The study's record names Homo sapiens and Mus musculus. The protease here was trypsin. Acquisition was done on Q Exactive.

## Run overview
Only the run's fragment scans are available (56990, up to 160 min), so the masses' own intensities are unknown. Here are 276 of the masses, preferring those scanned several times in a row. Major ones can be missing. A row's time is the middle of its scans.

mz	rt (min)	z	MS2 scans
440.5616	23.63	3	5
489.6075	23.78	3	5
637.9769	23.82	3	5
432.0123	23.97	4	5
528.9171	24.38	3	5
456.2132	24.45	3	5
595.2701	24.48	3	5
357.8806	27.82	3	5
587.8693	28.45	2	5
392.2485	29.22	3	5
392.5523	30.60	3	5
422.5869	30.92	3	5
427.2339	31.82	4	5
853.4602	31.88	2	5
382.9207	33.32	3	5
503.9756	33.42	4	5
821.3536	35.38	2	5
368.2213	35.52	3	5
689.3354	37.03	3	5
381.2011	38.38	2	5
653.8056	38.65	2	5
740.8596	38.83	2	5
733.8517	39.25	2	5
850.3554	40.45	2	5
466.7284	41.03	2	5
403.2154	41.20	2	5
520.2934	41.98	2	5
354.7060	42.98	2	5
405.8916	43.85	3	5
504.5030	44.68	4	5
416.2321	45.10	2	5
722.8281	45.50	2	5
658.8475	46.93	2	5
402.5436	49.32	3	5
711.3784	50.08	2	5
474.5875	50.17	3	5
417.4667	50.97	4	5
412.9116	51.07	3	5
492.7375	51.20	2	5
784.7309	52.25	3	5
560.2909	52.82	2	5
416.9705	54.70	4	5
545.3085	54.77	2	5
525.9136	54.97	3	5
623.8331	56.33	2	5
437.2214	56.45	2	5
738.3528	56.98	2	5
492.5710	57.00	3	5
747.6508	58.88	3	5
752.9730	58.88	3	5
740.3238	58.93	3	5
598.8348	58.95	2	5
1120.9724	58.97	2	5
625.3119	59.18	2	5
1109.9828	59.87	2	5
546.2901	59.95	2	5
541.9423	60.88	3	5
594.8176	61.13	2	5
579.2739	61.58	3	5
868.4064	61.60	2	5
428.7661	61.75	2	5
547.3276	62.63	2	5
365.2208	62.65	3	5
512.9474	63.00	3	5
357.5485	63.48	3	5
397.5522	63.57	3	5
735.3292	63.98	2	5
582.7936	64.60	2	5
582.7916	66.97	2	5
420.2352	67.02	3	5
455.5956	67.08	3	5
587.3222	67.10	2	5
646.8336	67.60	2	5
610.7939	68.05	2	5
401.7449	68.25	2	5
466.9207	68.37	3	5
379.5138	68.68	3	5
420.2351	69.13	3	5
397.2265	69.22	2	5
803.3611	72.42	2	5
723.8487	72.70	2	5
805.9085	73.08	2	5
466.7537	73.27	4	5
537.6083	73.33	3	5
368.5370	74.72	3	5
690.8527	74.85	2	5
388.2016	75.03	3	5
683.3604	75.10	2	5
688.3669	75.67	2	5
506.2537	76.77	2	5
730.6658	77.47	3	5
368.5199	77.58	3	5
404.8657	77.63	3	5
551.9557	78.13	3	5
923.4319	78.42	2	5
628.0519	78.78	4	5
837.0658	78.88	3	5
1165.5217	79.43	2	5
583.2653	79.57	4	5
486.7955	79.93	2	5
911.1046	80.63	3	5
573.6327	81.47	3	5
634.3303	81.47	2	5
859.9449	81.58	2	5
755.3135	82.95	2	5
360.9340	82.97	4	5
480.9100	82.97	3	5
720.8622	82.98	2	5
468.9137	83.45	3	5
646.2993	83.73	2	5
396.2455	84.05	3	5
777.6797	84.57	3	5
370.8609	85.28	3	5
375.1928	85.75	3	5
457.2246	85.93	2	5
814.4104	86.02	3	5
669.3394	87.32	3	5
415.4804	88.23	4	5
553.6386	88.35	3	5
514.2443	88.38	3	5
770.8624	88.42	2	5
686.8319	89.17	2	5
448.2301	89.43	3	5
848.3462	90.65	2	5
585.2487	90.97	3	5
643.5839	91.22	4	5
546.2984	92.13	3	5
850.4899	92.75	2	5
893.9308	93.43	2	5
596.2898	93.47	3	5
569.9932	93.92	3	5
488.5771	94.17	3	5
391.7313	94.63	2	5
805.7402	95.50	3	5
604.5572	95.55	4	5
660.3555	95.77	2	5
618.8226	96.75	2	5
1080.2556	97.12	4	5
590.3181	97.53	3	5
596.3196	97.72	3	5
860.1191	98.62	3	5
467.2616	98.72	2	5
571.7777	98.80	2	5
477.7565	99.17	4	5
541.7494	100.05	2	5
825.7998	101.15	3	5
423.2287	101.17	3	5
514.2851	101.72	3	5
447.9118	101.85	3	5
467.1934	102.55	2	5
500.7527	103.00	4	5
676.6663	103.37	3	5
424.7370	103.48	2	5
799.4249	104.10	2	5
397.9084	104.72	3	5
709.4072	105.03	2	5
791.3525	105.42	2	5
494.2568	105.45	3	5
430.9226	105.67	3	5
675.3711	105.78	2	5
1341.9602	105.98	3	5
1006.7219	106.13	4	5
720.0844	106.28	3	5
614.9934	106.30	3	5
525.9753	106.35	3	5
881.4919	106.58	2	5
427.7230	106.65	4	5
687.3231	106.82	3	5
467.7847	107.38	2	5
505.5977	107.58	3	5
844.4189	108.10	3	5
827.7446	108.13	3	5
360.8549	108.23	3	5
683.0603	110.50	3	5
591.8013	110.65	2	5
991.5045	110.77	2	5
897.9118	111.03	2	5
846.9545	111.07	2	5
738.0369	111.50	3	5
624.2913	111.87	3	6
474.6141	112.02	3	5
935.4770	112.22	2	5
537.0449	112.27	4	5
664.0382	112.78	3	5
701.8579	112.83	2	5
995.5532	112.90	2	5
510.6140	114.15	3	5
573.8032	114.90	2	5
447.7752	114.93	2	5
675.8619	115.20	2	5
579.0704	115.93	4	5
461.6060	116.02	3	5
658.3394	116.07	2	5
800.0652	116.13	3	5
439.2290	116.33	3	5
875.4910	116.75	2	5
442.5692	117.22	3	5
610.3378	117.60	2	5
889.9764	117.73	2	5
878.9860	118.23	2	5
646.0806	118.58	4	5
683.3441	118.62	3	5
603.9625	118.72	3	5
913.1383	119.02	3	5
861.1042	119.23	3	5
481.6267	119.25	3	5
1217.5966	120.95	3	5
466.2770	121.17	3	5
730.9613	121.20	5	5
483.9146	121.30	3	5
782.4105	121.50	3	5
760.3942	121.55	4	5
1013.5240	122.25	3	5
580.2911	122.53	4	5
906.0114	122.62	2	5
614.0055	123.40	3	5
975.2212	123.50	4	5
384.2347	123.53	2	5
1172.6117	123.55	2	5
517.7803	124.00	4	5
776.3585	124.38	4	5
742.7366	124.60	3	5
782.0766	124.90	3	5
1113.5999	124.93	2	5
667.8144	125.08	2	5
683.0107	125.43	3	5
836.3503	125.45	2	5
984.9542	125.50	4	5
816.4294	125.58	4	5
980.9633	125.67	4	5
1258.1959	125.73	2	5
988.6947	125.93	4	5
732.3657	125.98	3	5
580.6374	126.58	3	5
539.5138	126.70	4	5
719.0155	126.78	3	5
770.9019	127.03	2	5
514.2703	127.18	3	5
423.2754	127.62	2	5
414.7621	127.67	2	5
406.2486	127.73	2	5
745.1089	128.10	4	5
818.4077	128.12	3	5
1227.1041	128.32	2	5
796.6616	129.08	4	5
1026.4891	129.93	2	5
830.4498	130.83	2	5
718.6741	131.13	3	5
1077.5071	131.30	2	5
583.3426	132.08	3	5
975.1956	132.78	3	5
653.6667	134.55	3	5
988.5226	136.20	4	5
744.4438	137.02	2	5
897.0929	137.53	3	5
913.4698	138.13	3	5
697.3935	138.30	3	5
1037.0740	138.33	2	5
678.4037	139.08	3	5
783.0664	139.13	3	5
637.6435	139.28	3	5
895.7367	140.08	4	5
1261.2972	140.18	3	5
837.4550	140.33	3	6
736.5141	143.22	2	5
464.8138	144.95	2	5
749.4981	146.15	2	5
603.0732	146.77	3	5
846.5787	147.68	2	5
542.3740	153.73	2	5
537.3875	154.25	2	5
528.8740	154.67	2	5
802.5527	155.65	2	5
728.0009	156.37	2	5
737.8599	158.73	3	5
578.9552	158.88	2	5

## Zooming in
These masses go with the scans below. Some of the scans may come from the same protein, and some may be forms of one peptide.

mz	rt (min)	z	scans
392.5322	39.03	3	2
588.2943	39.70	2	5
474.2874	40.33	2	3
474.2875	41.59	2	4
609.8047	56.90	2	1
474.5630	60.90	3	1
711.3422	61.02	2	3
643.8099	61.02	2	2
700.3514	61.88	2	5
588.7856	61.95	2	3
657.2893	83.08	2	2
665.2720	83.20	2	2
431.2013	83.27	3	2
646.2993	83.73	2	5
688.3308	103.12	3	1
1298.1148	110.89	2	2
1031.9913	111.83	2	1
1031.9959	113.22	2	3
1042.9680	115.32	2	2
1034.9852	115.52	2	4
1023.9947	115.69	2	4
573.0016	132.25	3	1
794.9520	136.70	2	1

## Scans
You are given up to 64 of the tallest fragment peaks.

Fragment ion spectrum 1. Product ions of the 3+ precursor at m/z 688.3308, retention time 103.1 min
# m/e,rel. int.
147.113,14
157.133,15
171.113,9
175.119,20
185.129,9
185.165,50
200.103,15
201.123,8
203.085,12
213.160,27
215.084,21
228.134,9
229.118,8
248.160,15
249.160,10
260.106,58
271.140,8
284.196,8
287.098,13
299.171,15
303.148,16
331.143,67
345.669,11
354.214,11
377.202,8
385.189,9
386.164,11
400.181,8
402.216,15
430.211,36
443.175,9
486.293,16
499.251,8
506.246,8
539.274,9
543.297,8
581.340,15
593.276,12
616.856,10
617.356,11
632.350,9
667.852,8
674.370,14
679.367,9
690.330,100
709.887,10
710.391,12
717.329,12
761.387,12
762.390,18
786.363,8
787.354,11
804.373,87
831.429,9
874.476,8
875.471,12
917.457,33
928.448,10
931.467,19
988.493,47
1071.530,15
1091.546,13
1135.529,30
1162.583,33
Call: GAMAVIDGNVM[+15.9949]AINPSEETK (almost certain)
Source protein: Clustered mitochondria protein homolog (CLUH, O75153)
Annotated peaks: y1+ (147.113), internal AI-CO (157.133), internal AV (171.113), internal AI (185.129), internal VI-CO (185.165), internal ID-CO (201.123), internal AM (203.085), internal VI (213.160), internal IN (228.134), internal ID (229.118), y2+ (248.160), b3+ (260.106), internal GNV (271.140), internal AVI (284.196), internal DGN (287.098), internal AIN (299.171), a4+ (303.148), b4+ (331.143), y6++ (345.669), y3+ (377.202), internal DGNV (386.164), internal IDGN (400.181), a5+ (402.216), b5+ (430.211), internal PSEE (443.175), y4+ (506.246), b6+ (543.297), y5+ (593.276), y6+ (690.330), y7-H2O+ (786.363), y7+ (804.373), y8+ (917.457), b10+ (928.448), y9+ (988.493), y10-CH4SO+ (1071.530), y10+ (1135.529)

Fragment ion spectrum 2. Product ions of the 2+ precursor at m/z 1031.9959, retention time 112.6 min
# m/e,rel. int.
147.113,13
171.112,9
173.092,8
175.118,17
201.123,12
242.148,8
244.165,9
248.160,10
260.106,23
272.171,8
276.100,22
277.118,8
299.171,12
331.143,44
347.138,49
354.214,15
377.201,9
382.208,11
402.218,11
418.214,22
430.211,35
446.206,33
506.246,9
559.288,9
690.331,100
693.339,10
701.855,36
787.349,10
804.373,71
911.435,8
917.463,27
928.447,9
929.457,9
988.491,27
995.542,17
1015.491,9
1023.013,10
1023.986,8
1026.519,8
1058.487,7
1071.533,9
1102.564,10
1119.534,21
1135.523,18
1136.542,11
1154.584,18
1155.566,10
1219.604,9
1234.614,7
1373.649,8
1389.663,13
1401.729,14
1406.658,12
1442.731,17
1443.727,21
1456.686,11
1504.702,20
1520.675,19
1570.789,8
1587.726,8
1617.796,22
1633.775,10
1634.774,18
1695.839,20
Same neutral mass as scan 1, in a different charge state, but 9 min later. A modification may sit on another residue here, which would move the fragments between the two sites. Recurring here: that scan's y1+, y2+, y3+, y4+, y6+, y7+, y8+ and y9+.
Call: GAM[+15.9949]AVIDGNVMAINPSEETK (about even); or GAMAVIDGNVM[+15.9949]AINPSEETK (about even)
Too few site-determining ions to place the modification firmly.
Source protein: Clustered mitochondria protein homolog (CLUH, O75153)
Annotated peaks (top candidate): y1+ (147.113), internal AV (171.112), y2+ (248.160), b3+ (276.100), internal AIN (299.171), b4+ (347.138), y3+ (377.201), b5-CH4SO+ (382.208), a5+ (418.214), internal MAIN (430.211), b5+ (446.206), y4+ (506.246), b6+ (559.288), y6+ (690.331), y7-NH3+ (787.349), y7+ (804.373), y8+ (917.463), y9+ (988.491), y10+ (1119.534), b14+ (1373.649), y13+ (1389.663), y14+ (1504.702), y15+ (1617.796)

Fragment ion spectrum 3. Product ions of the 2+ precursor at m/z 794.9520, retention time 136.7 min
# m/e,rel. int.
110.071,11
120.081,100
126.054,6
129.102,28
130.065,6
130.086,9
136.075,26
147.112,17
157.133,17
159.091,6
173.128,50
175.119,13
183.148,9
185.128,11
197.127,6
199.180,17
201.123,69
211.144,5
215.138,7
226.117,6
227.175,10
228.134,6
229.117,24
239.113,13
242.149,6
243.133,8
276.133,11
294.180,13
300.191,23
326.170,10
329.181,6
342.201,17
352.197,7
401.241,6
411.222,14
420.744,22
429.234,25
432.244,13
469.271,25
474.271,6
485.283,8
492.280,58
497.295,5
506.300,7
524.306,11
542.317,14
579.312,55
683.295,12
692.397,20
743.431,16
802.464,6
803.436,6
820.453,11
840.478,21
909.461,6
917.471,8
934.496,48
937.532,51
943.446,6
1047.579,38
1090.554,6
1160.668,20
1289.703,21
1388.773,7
Call: SLVELLNQISPTFK (almost certain)
Source protein: Clustered mitochondria protein homolog (CLUH, O75153)
Annotated peaks: imm(F) (120.081), y1-H2O+ (129.102), y1-NH3+ (130.086), y1+ (147.112), a2+ (173.128), internal LL-CO (199.180), b2+ (201.123), internal EL-CO (215.138), internal LL (227.175), internal LN (228.134), internal VE (229.117), internal QI (242.149), internal EL (243.133), y2+ (294.180), b3+ (300.191), internal QIS (329.181), internal LVE (342.201), a4+ (401.241), b4-H2O+ (411.222), b4+ (429.234), y4-H2O+ (474.271), y4+ (492.280), b5-H2O+ (524.306), b5+ (542.317), y5+ (579.312), y6+ (692.397), y7+ (820.453), y8-NH3+ (917.471), y8+ (934.496), y9+ (1047.579), y10+ (1160.668), y11+ (1289.703), y12+ (1388.773)

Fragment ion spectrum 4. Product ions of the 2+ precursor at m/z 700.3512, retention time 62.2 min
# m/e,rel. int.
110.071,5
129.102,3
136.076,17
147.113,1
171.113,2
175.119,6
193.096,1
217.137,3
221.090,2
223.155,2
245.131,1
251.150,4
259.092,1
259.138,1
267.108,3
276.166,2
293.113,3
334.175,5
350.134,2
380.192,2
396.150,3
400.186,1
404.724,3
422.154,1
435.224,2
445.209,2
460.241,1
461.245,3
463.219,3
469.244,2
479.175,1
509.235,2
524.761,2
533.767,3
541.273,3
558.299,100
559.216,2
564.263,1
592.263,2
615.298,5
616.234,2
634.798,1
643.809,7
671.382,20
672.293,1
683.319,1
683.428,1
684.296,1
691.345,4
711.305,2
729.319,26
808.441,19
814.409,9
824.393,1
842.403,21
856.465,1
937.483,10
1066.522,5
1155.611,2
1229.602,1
Call: LGYEEHIPGQTR (almost certain)
Source protein: Clustered mitochondria protein homolog (CLUH, O75153)
Annotated peaks: imm(H) (110.071), imm(Y) (136.076), b2+ (171.113), y1+ (175.119), internal GY-CO (193.096), internal GY (221.090), internal HI-CO (223.155), internal HI (251.150), internal EE (259.092), y2-NH3+ (259.138), internal EH (267.108), y2+ (276.166), internal YE (293.113), b3+ (334.175), internal GYE (350.134), internal EHI (380.192), internal EEH (396.150), y7++ (404.724), internal YEE (422.154), a4+ (435.224), b4-H2O+ (445.209), y8-H2O++ (460.241), y4+ (461.245), b4+ (463.219), y8++ (469.244), internal GYEE (479.175), internal EEHI (509.235), y9-H2O++ (524.761), y9++ (533.767), y5-NH3+ (541.273), y5+ (558.299), internal YEEH (559.216), a5+ (564.263), b5+ (592.263), y10++ (615.298), y11-H2O++ (634.798), y11++ (643.809), y6+ (671.382), p-H2O++ (691.345), b6-H2O+ (711.305), b6+ (729.319), y7+ (808.441), a7+ (814.409), b7-H2O+ (824.393), b7+ (842.403), y8+ (937.483), y9+ (1066.522)

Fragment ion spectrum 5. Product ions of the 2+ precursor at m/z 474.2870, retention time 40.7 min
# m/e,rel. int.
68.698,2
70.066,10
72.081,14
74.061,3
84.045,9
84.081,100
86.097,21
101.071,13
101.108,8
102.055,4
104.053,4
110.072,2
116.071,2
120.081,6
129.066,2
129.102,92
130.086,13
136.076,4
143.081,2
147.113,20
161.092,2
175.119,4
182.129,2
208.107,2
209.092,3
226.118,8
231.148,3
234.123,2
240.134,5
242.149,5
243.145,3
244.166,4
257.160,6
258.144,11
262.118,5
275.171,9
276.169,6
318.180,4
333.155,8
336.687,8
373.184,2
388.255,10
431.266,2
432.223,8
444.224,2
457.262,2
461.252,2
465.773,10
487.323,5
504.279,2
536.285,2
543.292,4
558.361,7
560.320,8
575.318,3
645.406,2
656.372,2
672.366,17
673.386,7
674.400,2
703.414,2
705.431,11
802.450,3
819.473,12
Call: KNFAVLQK (almost certain)
Source protein: Clustered mitochondria protein homolog (CLUH, O75153)
Annotated peaks: imm(V) (72.081), imm(Q-NH3) (84.045), imm(K-NH3) (84.081), imm(L/I) (86.097), imm(Q) (101.071), a1+ (101.108), imm(F) (120.081), y1-H2O+ (129.102), y1-NH3+ (130.086), y1+ (147.113), b2-NH3+ (226.118), b2+ (243.145), y4++ (244.166), y2-H2O+ (257.160), y2-NH3+ (258.144), y2+ (275.171), internal FAV (318.180), internal NFA (333.155), b3-NH3+ (373.184), y3+ (388.255), internal FAVL (431.266), internal NFAV (432.223), b4-NH3+ (444.224), b4+ (461.252), p-NH3++ (465.773), y4+ (487.323), b5-NH3+ (543.292), y5+ (558.361), b5+ (560.320), b6-NH3+ (656.372), y6+ (705.431), y7-NH3+ (802.450), y7+ (819.473)

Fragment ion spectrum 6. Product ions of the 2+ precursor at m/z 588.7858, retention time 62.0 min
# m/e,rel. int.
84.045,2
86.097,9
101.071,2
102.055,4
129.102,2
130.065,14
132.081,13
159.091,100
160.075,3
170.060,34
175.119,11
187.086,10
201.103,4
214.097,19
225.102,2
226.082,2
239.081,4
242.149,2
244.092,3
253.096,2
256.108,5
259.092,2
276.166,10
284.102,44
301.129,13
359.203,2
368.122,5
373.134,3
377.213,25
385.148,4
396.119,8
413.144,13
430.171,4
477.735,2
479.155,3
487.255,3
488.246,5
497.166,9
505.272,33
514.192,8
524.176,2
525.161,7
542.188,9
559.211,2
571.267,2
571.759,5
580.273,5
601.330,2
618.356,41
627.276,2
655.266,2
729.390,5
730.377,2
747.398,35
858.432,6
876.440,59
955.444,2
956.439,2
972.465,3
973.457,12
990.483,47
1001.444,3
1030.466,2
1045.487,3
Call: WNEELQTTR (almost certain)
Source protein: Clustered mitochondria protein homolog (CLUH, O75153)
Annotated peaks: imm(E-H2O) (84.045), imm(L/I) (86.097), imm(Q) (101.071), imm(E) (102.055), imm(W) (159.091), y1+ (175.119), internal NE-H2O (226.082), internal LQ (242.149), internal NE (244.092), internal EE (259.092), y2+ (276.166), b2-NH3+ (284.102), b2+ (301.129), y3-H2O+ (359.203), internal NEE (373.134), y3+ (377.213), b3-NH3+ (413.144), b3+ (430.171), y4-NH3+ (488.246), y4+ (505.272), b4-NH3+ (542.188), b4+ (559.211), p-NH3++ (580.273), y5-NH3+ (601.330), y5+ (618.356), b5-NH3+ (655.266), y6-H2O+ (729.390), y6-NH3+ (730.377), y6+ (747.398), y7-H2O+ (858.432), y7+ (876.440), y8-H2O+ (972.465), y8-NH3+ (973.457), y8+ (990.483)

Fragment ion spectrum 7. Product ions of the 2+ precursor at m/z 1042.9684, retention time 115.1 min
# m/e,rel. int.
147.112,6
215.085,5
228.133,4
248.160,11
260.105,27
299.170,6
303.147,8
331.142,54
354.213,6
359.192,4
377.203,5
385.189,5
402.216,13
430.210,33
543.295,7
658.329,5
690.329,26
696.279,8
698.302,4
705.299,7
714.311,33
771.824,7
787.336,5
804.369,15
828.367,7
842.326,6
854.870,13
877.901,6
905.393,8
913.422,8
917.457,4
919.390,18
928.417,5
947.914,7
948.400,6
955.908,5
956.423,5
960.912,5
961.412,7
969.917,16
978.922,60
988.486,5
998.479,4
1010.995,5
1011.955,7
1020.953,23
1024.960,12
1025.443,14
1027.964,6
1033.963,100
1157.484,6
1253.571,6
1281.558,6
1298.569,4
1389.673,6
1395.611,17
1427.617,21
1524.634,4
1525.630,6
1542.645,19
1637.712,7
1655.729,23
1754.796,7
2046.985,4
Call: none found

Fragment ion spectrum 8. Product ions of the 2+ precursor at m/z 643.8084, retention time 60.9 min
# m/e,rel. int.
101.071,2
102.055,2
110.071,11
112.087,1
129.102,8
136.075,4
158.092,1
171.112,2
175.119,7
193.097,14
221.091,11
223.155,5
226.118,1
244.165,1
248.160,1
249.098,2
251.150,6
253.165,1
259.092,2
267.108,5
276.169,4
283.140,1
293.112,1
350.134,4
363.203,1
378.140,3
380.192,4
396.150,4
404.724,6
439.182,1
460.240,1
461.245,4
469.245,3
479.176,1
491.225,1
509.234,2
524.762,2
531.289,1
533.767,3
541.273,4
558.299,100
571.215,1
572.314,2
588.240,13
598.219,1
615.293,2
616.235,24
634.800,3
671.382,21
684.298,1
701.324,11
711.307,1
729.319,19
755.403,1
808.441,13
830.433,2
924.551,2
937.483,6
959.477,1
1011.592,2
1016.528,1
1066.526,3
Against scan 4, the neutral mass is about 113.09 Da lighter. The peaks in common include that scan's y6+, y7+, y7++, y8+, y8++, y9+, y9++ and y10++. Moved by the same mass: that scan's b3+ to 221.091 (b2+ here), b4+ to 350.134 (b3+ here), b5+ to 479.176 (b4+ here), b6+ to 616.235 (b5+ here), b7+ to 729.319 (b6+ here).
Call: GYEEHIPGQTR (almost certain)
Source protein: Clustered mitochondria protein homolog (CLUH, O75153)
Annotated peaks: imm(Q) (101.071), imm(E) (102.055), imm(H) (110.071), imm(R-NH3) (112.087), imm(Y) (136.075), y1-NH3+ (158.092), y1+ (175.119), a2+ (193.097), b2+ (221.091), internal HI-CO (223.155), internal EH-H2O (249.098), internal HI (251.150), internal EE (259.092), internal EH (267.108), y2+ (276.169), internal PGQ (283.140), internal YE (293.112), b3+ (350.134), internal EEH-H2O (378.140), internal EHI (380.192), internal EEH (396.150), y7++ (404.724), y8-H2O++ (460.240), y4+ (461.245), y8++ (469.245), b4+ (479.176), internal EEHI (509.234), y9-H2O++ (524.762), y9++ (533.767), y5-NH3+ (541.273), y5+ (558.299), a5+ (588.240), b5-H2O+ (598.219), y10++ (615.293), b5+ (616.235), p-H2O++ (634.800), y6+ (671.382), a6+ (701.324), b6-H2O+ (711.307), b6+ (729.319), y7+ (808.441), y8+ (937.483), y9+ (1066.526)

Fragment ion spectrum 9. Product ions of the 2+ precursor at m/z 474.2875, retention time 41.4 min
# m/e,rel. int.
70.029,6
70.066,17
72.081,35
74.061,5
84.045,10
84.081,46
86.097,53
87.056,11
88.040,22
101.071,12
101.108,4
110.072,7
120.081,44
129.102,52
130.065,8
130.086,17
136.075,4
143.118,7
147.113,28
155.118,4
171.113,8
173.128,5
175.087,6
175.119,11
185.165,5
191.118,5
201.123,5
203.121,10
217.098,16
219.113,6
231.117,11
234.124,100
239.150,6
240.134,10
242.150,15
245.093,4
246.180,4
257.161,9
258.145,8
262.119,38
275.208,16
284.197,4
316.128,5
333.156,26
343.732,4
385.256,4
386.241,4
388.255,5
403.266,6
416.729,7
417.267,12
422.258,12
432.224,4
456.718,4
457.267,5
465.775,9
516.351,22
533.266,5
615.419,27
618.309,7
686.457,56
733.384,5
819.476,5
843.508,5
Call: NFAVLQKK (almost certain)
Source protein: Clustered mitochondria protein homolog (CLUH, O75153)
Annotated peaks: imm(V) (72.081), imm(Q-NH3) (84.045), imm(K-NH3) (84.081), imm(L/I) (86.097), a1+ (87.056), imm(Q) (101.071), imm(K) (101.108), imm(F) (120.081), y1-H2O+ (129.102), y1-NH3+ (130.086), internal AV-CO (143.118), y1+ (147.113), internal AV (171.113), internal FA-CO (191.118), internal FA (219.113), a2+ (234.124), internal LQ (242.150), b2-NH3+ (245.093), internal QK (257.161), b2+ (262.119), y2+ (275.208), internal AVL (284.197), b3-NH3+ (316.128), b3+ (333.156), y6++ (343.732), y3-H2O+ (385.256), y3-NH3+ (386.241), y3+ (403.266), y7++ (417.267), b4+ (432.224), p-NH3++ (465.775), y4+ (516.351), y5+ (615.419), y6+ (686.457)

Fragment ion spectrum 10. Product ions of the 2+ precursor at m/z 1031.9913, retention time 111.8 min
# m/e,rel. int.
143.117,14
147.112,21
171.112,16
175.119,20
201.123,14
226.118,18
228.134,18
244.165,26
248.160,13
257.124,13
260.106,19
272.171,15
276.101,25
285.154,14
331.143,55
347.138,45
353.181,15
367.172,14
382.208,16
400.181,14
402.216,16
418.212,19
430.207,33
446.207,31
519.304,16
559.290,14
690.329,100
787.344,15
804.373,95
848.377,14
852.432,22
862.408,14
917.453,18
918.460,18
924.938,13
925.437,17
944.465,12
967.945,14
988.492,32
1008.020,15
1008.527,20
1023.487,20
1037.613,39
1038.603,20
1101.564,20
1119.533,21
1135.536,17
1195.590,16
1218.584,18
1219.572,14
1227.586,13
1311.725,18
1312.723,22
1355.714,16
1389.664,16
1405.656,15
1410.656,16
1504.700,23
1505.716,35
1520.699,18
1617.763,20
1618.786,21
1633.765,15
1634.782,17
Same neutral mass as scan 1, at another charge, but 9 min later. A modification may sit on another residue here, which would move the fragments between the two sites. Shared peaks include that scan's y1+, y2+, y6+, y7+, y8+ and y9+.
Call: GAM[+15.9949]AVIDGNVMAINPSEETK (almost certain)
Source protein: Clustered mitochondria protein homolog (CLUH, O75153)
Annotated peaks: y1+ (147.112), y2+ (248.160), b3+ (276.101), b4+ (347.138), b5-CH4SO+ (382.208), internal IDGN (400.181), a5+ (418.212), b5+ (446.207), b6+ (559.290), y6+ (690.329), y7-NH3+ (787.344), y7+ (804.373), y8+ (917.453), y8+ isotope (918.460), y9+ (988.492), p-NH3++ (1023.487), y10+ (1119.533), y13+ (1389.664), y14+ (1504.700), y14+ isotope (1505.716), y15+ (1617.763)

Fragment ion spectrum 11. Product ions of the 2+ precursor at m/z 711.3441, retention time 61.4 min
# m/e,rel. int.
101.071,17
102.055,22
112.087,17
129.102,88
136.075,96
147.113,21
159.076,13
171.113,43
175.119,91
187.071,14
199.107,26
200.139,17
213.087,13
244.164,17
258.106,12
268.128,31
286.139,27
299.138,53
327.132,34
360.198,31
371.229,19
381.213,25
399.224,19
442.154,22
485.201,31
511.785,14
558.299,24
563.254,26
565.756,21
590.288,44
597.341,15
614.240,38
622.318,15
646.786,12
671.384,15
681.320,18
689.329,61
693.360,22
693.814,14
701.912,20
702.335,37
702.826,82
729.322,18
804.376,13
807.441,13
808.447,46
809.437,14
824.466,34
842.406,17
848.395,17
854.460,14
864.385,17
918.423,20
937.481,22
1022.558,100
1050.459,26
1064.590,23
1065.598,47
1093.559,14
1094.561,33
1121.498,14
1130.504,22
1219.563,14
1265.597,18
Against scan 4, this peptide measures about 21.99 Da heavier. The peaks in common include that scan's b2+, y1+, y5+, y6+, y7+ and y8+. Moved by the same mass: that scan's b4+ to 485.201, b5+ to 614.240, b7+ to 864.385.
Call: LGYEEHIPGQTR, carrying a sodium ion in place of a proton (+21.982 Da) at an undetermined site (highly likely)
Source protein: Clustered mitochondria protein homolog (CLUH, O75153)
Annotated peaks: imm(Q) (101.071), imm(E) (102.055), imm(R-NH3) (112.087), imm(Y) (136.075), b2+ (171.113), y1+ (175.119), b4+ (485.201), y5+ (558.299), b5+ (614.240), y6+ (671.384), p-H2O++ (702.335), p-NH3++ (702.826), y7+ (808.447), b7+ (864.385), y8+ (937.481)

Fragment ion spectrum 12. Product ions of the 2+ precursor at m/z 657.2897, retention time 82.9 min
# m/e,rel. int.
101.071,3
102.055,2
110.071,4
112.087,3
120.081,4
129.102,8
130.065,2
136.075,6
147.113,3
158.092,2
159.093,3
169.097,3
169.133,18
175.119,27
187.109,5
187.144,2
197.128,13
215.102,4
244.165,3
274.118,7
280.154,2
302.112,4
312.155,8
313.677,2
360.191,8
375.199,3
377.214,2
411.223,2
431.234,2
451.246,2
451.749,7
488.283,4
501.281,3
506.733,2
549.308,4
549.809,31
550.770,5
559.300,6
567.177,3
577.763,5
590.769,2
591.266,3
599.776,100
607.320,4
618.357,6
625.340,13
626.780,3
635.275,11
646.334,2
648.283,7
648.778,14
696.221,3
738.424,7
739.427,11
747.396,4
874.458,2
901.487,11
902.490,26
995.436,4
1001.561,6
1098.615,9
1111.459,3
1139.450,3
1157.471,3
Call: not identified

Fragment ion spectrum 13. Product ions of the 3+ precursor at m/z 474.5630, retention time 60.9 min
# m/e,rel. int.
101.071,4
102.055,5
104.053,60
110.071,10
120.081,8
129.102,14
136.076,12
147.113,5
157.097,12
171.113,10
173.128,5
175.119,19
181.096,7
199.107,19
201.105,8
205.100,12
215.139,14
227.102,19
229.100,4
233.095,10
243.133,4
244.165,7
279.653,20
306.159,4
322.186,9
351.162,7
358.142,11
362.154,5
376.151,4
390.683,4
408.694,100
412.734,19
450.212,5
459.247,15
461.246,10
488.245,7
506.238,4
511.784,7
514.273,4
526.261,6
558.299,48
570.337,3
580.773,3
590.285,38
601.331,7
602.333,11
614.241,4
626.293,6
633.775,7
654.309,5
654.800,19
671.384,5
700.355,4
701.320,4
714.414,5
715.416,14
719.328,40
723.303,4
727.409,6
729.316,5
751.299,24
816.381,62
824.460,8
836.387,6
The same neutral mass as scan 11, in a different charge state and at about the same time. The peaks in common include that scan's b2+, b5+, y1+, y5+ and y6+.
Call: LGYEEHIPGQTR and a sodium ion in place of a proton (+21.982 Da), position not fixed by the fragments (highly likely)
Source protein: Clustered mitochondria protein homolog (CLUH, O75153)
Annotated peaks: imm(Q) (101.071), imm(E) (102.055), imm(H) (110.071), imm(Y) (136.076), b2+ (171.113), y1+ (175.119), y5++ (279.653), b6++ (376.151), y4+ (461.246), y5+ (558.299), b5+ (614.241), y10++ (626.293), y11++ (654.800), y6+ (671.384), a6+ (723.303), b6+ (751.299)

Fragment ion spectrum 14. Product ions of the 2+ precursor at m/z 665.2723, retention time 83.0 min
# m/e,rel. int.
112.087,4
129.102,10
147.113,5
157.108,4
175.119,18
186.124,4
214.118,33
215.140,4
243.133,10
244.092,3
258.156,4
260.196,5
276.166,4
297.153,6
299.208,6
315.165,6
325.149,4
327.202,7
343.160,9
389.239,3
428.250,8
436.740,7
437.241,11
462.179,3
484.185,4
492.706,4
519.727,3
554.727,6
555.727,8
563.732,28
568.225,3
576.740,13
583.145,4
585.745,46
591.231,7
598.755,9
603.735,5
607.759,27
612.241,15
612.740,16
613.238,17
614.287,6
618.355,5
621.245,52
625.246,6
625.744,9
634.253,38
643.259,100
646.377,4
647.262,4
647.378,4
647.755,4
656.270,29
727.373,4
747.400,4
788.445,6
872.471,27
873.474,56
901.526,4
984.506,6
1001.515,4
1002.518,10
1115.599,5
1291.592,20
Call: DWNEELQTTR, carrying a calcium ion in place of two protons (+37.947 Da) at an undetermined site (less likely)
Source protein: Clustered mitochondria protein homolog (CLUH, O75153), if the peptide is right
Annotated peaks: imm(R-NH3) (112.087), y1-H2O+ (157.108), y1+ (175.119), y2-H2O+ (258.156), y2+ (276.166), b4+ (583.145), y5+ (618.355), p-H2O++ (656.270), y6+ (747.400)

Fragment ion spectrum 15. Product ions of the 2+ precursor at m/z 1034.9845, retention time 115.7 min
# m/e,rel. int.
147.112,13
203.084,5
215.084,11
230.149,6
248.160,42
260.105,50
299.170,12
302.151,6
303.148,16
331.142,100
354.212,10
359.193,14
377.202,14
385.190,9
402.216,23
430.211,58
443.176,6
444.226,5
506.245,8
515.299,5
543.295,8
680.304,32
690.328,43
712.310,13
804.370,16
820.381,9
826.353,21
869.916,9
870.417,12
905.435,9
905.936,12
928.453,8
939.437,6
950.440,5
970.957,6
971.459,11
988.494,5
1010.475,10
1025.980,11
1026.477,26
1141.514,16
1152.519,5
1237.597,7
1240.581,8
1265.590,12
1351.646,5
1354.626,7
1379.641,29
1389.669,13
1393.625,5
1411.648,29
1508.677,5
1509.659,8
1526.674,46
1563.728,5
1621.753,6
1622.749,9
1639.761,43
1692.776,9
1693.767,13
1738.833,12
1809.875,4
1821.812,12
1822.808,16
Call: unassigned

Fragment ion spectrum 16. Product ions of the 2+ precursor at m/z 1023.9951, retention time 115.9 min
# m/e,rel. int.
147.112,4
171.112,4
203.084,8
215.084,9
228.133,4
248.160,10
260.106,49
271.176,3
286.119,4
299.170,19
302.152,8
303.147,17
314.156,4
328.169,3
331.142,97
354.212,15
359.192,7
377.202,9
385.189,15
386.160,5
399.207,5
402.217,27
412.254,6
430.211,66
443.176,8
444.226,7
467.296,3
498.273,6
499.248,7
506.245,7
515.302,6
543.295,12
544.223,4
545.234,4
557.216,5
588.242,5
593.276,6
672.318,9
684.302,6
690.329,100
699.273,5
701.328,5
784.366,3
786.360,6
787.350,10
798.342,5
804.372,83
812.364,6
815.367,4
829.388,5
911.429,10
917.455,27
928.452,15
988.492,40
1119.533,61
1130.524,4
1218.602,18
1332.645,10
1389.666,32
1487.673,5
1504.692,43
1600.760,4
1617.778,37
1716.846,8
Relative to scan 10, this peptide measures about 15.99 Da lighter. Recurring here: scan 10's y6+, y7+, y8+, y9+, y10+, y13+, y14+ and y15+. Moved by the same mass: scan 10's b3+ to 260.106, b4+ to 331.142, b5+ to 430.211, b6+ to 543.295.
Call: GAMAVIDGNVMAINPSEETK (almost certain)
Source protein: Clustered mitochondria protein homolog (CLUH, O75153)
Annotated peaks: y1+ (147.112), internal AV (171.112), internal AM (203.084), internal IN (228.133), y2+ (248.160), b3+ (260.106), internal AIN (299.170), internal MAV (302.152), a4+ (303.147), b4+ (331.142), y3-H2O+ (359.192), y3+ (377.202), a5+ (402.217), b5+ (430.211), internal PSEE (443.176), y4+ (506.245), a6+ (515.302), b6+ (543.295), internal PSEET (544.223), y5+ (593.276), y6-H2O+ (672.318), y6+ (690.329), y7-H2O+ (786.360), y7-NH3+ (787.350), y7+ (804.372), b9-NH3+ (812.364), b9+ (829.388), b10-NH3+ (911.429), y8+ (917.455), b10+ (928.452), y9+ (988.492), y10+ (1119.533), b12+ (1130.524), y11+ (1218.602), y12+ (1332.645), y13+ (1389.666), y14-NH3+ (1487.673), y14+ (1504.692), y15-NH3+ (1600.760), y15+ (1617.778), y16+ (1716.846)

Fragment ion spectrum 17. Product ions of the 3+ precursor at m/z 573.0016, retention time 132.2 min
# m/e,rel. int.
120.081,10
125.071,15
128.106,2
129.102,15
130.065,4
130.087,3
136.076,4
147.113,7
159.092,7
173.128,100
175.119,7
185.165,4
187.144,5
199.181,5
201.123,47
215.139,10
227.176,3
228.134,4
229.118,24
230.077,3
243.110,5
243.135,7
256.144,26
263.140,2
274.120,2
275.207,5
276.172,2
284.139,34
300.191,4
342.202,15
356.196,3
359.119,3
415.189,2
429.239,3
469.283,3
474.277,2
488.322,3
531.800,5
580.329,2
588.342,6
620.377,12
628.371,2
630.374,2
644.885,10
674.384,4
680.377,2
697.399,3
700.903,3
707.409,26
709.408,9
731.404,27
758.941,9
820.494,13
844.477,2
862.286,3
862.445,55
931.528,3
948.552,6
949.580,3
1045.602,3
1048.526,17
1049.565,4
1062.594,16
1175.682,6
Compared with scan 3, this peptide measures about 128.09 Da heavier. Shared peaks include that scan's b2+, b3+, b4+ and y1+. Shifted by that mass: that scan's y4+ to 620.377 (y5+ here), y5+ to 707.409 (y6+ here), y6+ to 820.494 (y7+ here), y7+ to 948.552 (y8+ here), y8+ to 1062.594 (y9+ here).
Call: SLVELLNQISPTFKK (almost certain)
Source protein: Clustered mitochondria protein homolog (CLUH, O75153)
Annotated peaks: imm(F) (120.081), y1-H2O+ (129.102), y1-NH3+ (130.087), y1+ (147.113), a2+ (173.128), internal LL-CO (199.181), b2+ (201.123), internal EL-CO (215.139), internal LL (227.176), internal LN (228.134), internal VE (229.118), internal NQ (243.110), internal EL (243.135), y2+ (275.207), internal FK (276.172), b3+ (300.191), internal LVE (342.202), internal LNQ (356.196), b4+ (429.239), y9++ (531.800), y10++ (588.342), y5+ (620.377), y11++ (644.885), y6+ (707.409), y12++ (709.408), y13++ (758.941), y7+ (820.494), y8-NH3+ (931.528), y8+ (948.552), y9+ (1062.594), y10+ (1175.682)

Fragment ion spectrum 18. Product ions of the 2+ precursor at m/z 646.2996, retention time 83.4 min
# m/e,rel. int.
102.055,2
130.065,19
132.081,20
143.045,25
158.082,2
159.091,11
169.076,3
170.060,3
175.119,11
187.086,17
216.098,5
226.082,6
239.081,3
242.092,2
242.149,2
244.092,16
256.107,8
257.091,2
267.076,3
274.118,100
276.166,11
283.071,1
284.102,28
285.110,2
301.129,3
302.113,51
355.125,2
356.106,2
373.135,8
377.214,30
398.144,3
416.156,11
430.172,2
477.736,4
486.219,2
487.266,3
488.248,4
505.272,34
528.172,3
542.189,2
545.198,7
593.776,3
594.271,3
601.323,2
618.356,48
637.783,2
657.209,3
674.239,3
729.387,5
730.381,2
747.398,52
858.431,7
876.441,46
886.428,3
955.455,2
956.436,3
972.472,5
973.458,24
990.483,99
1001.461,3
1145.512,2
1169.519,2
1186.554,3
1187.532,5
Relative to scan 6, the neutral mass is about 115.03 Da heavier. The peaks in common include scan 6's y1+, y2+, y3+, y4+, y5+, y6+, y7+ and y8+. Shifted by that mass: that scan's b2+ to 416.156 (b3+ here), b3+ to 545.198 (b4+ here), b4+ to 674.239 (b5+ here).
Call: DWNEELQTTR (almost certain)
Source protein: Clustered mitochondria protein homolog (CLUH, O75153)
Annotated peaks: imm(E) (102.055), imm(W) (159.091), y1+ (175.119), internal NE-CO (216.098), internal NE-H2O (226.082), internal LQ (242.149), internal NE (244.092), a2+ (274.118), y2+ (276.166), b2-H2O+ (284.102), internal WN (301.129), b2+ (302.113), internal NEE-H2O (355.125), internal NEE (373.135), y3+ (377.214), b3-H2O+ (398.144), b3+ (416.156), internal WNE (430.172), internal NEEL (486.219), y4-H2O+ (487.266), y4-NH3+ (488.248), y4+ (505.272), b4-NH3+ (528.172), b4+ (545.198), y5+ (618.356), p-NH3++ (637.783), b5-NH3+ (657.209), b5+ (674.239), y6-H2O+ (729.387), y6+ (747.398), y7-H2O+ (858.431), y7+ (876.441), y8-H2O+ (972.472), y8-NH3+ (973.458), y8+ (990.483)

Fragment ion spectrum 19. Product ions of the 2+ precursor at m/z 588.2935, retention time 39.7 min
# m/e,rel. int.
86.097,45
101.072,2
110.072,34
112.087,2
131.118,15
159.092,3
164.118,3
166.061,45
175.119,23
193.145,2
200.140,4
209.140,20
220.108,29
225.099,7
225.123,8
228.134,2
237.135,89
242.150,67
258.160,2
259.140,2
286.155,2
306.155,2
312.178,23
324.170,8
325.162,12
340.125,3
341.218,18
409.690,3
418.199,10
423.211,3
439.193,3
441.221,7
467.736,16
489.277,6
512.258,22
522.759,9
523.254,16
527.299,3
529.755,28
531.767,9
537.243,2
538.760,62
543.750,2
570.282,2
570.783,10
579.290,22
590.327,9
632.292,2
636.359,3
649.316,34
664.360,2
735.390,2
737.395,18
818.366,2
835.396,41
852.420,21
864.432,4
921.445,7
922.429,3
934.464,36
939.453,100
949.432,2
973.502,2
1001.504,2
Call: VHSDFTAAATR (almost certain)
Source protein: Clustered mitochondria protein homolog (CLUH, O75153)
Annotated peaks: imm(H) (110.072), imm(R-NH3) (112.087), y1+ (175.119), a2+ (209.140), internal HS (225.099), b2+ (237.135), y2-NH3+ (259.140), b3-H2O+ (306.155), b3+ (324.170), internal HSD (340.125), y8-NH3++ (418.199), b4+ (439.193), y5+ (489.277), y10-H2O++ (529.755), y10++ (538.760), p-H2O++ (579.290), y6+ (590.327), y7+ (737.395), y8-NH3+ (835.396), y8+ (852.420), y9-H2O+ (921.445), y9-NH3+ (922.429), y9+ (939.453)
Likely also present: IQVWHAEHR, 2+, precursor 588.31. Ions: b2+ (242.150), y2+ (312.178), b3+ (341.218), y3+ (441.221), y4+ (512.258), b4+ (527.299), y5+ (649.316), b5+ (664.360), b6+ (735.390), b7+ (864.432), y7+ (934.464)

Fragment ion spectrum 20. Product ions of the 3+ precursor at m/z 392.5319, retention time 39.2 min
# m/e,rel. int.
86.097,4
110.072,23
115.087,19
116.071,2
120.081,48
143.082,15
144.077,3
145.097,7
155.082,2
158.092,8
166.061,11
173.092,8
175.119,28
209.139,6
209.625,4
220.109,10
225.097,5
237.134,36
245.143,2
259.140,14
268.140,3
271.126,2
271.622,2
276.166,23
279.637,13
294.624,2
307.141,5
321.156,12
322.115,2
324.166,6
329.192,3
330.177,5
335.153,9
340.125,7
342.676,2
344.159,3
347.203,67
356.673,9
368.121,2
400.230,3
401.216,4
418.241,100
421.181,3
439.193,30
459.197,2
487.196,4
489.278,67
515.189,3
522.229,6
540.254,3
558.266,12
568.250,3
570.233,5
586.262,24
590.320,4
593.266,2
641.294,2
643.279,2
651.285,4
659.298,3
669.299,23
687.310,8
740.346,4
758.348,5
The same neutral mass as scan 19, in a different charge state and at about the same time. The peaks in common include scan 19's b2+, b3+, b4+, y1+, y5+ and y6+.
Call: VHSDFTAAATR (almost certain)
Source protein: Clustered mitochondria protein homolog (CLUH, O75153)
Annotated peaks: imm(H) (110.072), internal AA-CO (115.087), imm(F) (120.081), internal AA (143.082), internal TA-CO (145.097), internal TA-H2O (155.082), y1-NH3+ (158.092), internal TA (173.092), y1+ (175.119), a2+ (209.139), y4++ (209.625), internal HS (225.097), b2+ (237.134), y5++ (245.143), y2-NH3+ (259.140), y2+ (276.166), internal HSD-H2O (322.115), b3+ (324.166), y3-H2O+ (329.192), y3-NH3+ (330.177), b6-H2O++ (335.153), internal HSD (340.125), b6++ (344.159), y3+ (347.203), y4-H2O+ (400.230), y4-NH3+ (401.216), y4+ (418.241), b4-H2O+ (421.181), b4+ (439.193), internal HSDF (487.196), y5+ (489.278), a5+ (558.266), b5-H2O+ (568.250), b5+ (586.262), y6+ (590.320), b6-H2O+ (669.299), b6+ (687.310), b7+ (758.348)

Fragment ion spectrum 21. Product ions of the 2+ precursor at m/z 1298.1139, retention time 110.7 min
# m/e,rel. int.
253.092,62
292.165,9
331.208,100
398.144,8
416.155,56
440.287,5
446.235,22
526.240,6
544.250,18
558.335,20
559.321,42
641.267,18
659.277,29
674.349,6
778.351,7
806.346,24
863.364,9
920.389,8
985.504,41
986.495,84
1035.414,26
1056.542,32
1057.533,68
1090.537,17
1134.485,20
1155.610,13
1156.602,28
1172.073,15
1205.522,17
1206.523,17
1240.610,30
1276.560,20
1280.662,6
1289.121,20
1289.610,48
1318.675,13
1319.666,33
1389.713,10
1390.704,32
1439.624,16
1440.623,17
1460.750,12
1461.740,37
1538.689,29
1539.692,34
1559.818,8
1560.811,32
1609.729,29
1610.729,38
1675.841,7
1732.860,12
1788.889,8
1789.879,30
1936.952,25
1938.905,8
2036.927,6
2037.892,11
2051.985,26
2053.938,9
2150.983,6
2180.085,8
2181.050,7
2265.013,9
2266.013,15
Call: DHYKDFGGDVAAYVAPTNDLN[+0.9840]GVR (almost certain)
Source protein: Clustered mitochondria protein homolog (CLUH, O75153)
Annotated peaks: b2+ (253.092), internal YK (292.165), y3+ (331.208), b3-H2O+ (398.144), b3+ (416.155), y4+ (446.235), b4-H2O+ (526.240), b4+ (544.250), y5+ (559.321), b5-H2O+ (641.267), b5+ (659.277), y6+ (674.349), a6+ (778.351), b6+ (806.346), b7+ (863.364), b8+ (920.389), y9+ (986.495), b9+ (1035.414), y10+ (1057.533), y21++ (1090.537), b10+ (1134.485), y11+ (1156.602), y22++ (1172.073), b11+ (1205.522), b11+ isotope (1206.523), y23++ (1240.610), b12+ (1276.560), p-H2O++ (1289.121), p-NH3++ (1289.610), y12+ (1319.666), y13+ (1390.704), b13+ (1439.624), b13+ isotope (1440.623), y14+ (1461.740), b14+ (1538.689), b14+ isotope (1539.692), y15+ (1560.811), b15+ (1609.729), b15+ isotope (1610.729), y16+ (1675.841), y17+ (1732.860), y18+ (1789.879), y19+ (1936.952), b19+ (2036.927), y20+ (2051.985), y21+ (2180.085), b21+ (2265.013), b21+ isotope (2266.013)

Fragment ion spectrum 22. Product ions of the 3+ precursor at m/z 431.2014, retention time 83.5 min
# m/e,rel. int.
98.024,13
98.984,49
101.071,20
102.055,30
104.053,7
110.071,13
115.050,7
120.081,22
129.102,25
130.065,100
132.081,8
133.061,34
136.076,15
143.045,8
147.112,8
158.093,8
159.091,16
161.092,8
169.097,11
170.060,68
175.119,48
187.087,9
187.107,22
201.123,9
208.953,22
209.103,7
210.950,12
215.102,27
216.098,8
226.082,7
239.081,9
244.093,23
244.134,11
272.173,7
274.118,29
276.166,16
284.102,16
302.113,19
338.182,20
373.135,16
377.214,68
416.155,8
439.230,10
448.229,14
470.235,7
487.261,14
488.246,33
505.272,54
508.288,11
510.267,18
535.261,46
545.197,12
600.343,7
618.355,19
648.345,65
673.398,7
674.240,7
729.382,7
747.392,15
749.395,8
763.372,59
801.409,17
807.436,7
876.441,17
Same neutral mass as scan 18, at another charge and at about the same time. Recurring here: that scan's b5+, y1+, y2+, y3+, y4+, y5+, y6+ and y7+.
Call: DWNEELQTTR (almost certain)
Source protein: Clustered mitochondria protein homolog (CLUH, O75153)
Annotated peaks: imm(Q) (101.071), imm(E) (102.055), y1-NH3+ (158.093), imm(W) (159.091), y1+ (175.119), y4-H2O++ (244.134), a2+ (274.118), y2+ (276.166), b2-H2O+ (284.102), b2+ (302.113), internal NEE (373.135), y3+ (377.214), b3+ (416.155), y4-H2O+ (487.261), y4-NH3+ (488.246), y4+ (505.272), b4+ (545.197), y5-H2O+ (600.343), y5+ (618.355), b5+ (674.240), y6-H2O+ (729.382), y6+ (747.392), y7+ (876.441)

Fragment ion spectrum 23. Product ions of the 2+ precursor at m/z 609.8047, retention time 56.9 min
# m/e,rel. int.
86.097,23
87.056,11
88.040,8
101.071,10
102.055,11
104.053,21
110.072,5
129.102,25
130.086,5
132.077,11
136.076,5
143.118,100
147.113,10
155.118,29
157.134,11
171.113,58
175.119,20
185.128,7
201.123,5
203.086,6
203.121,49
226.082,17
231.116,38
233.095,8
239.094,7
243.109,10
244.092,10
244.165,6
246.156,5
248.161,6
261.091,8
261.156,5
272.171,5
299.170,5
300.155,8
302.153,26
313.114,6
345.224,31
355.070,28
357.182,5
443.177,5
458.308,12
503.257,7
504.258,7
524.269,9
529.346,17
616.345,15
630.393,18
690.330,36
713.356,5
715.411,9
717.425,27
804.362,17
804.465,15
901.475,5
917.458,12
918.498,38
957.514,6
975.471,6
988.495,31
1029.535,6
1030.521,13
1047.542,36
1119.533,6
Against scan 16, this peptide measures about 828.38 Da lighter. The peaks in common include scan 16's y1+, y2+, y6+, y8+, y9+ and y10+.
Call: VMAINPSEETK (almost certain)
Source protein: Clustered mitochondria protein homolog (CLUH, O75153)
Annotated peaks: imm(L/I) (86.097), imm(N) (87.056), imm(E) (102.055), imm(M) (104.053), y1-H2O+ (129.102), y1-NH3+ (130.086), y1+ (147.113), a2+ (203.121), b2+ (231.116), y2+ (248.161), internal AIN (299.170), b3+ (302.153), internal PSEE (443.177), y6+ (690.330), y8+ (917.458), y9+ (988.495), y10+ (1119.533)

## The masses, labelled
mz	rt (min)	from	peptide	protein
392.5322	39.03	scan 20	VHSDFTAAATR	CLUH
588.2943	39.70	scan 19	VHSDFTAAATR	CLUH
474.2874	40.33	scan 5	KNFAVLQK	CLUH
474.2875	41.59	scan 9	NFAVLQKK	CLUH
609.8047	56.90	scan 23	VMAINPSEETK	CLUH
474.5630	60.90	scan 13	LGYEEHIPGQTR with a sodium ion in place of a proton (+21.982 Da) (unlocalised)	CLUH
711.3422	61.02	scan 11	LGYEEHIPGQTR, carrying a sodium ion in place of a proton (+21.982 Da) at an undetermined site	CLUH
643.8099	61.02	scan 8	GYEEHIPGQTR	CLUH
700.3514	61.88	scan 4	LGYEEHIPGQTR	CLUH
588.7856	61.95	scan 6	WNEELQTTR	CLUH
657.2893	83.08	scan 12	unknown	-
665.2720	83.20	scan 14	DWNEELQTTR, carrying a calcium ion in place of two protons (+37.947 Da) at an undetermined site (only a guess)	CLUH, if the peptide is right
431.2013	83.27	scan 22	DWNEELQTTR	CLUH
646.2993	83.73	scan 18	DWNEELQTTR	CLUH
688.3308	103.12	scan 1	GAMAVIDGNVM[+15.9949]AINPSEETK	CLUH
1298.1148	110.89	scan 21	DHYKDFGGDVAAYVAPTNDLN[+0.9840]GVR	CLUH
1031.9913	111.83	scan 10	GAM[+15.9949]AVIDGNVMAINPSEETK	CLUH
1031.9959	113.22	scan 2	GAM[+15.9949]AVIDGNVMAINPSEETK (site uncertain)	CLUH
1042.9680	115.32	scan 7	unknown	-
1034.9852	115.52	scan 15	unknown	-
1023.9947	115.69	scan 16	GAMAVIDGNVMAINPSEETK	CLUH
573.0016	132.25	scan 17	SLVELLNQISPTFKK	CLUH
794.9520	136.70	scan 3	SLVELLNQISPTFK	CLUH

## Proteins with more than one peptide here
- Scans 1, 2, 3, 4, 5, 6, 8, 9, 10, 11, 13, 16, 17, 18, 19, 20, 21, 22 and 23: 12 peptides of Clustered mitochondria protein homolog (CLUH, O75153). These scans cover residues 281-303, 344-365, 385-415 and 434-457 of its 1309 residues. Scan 14 may belong here too.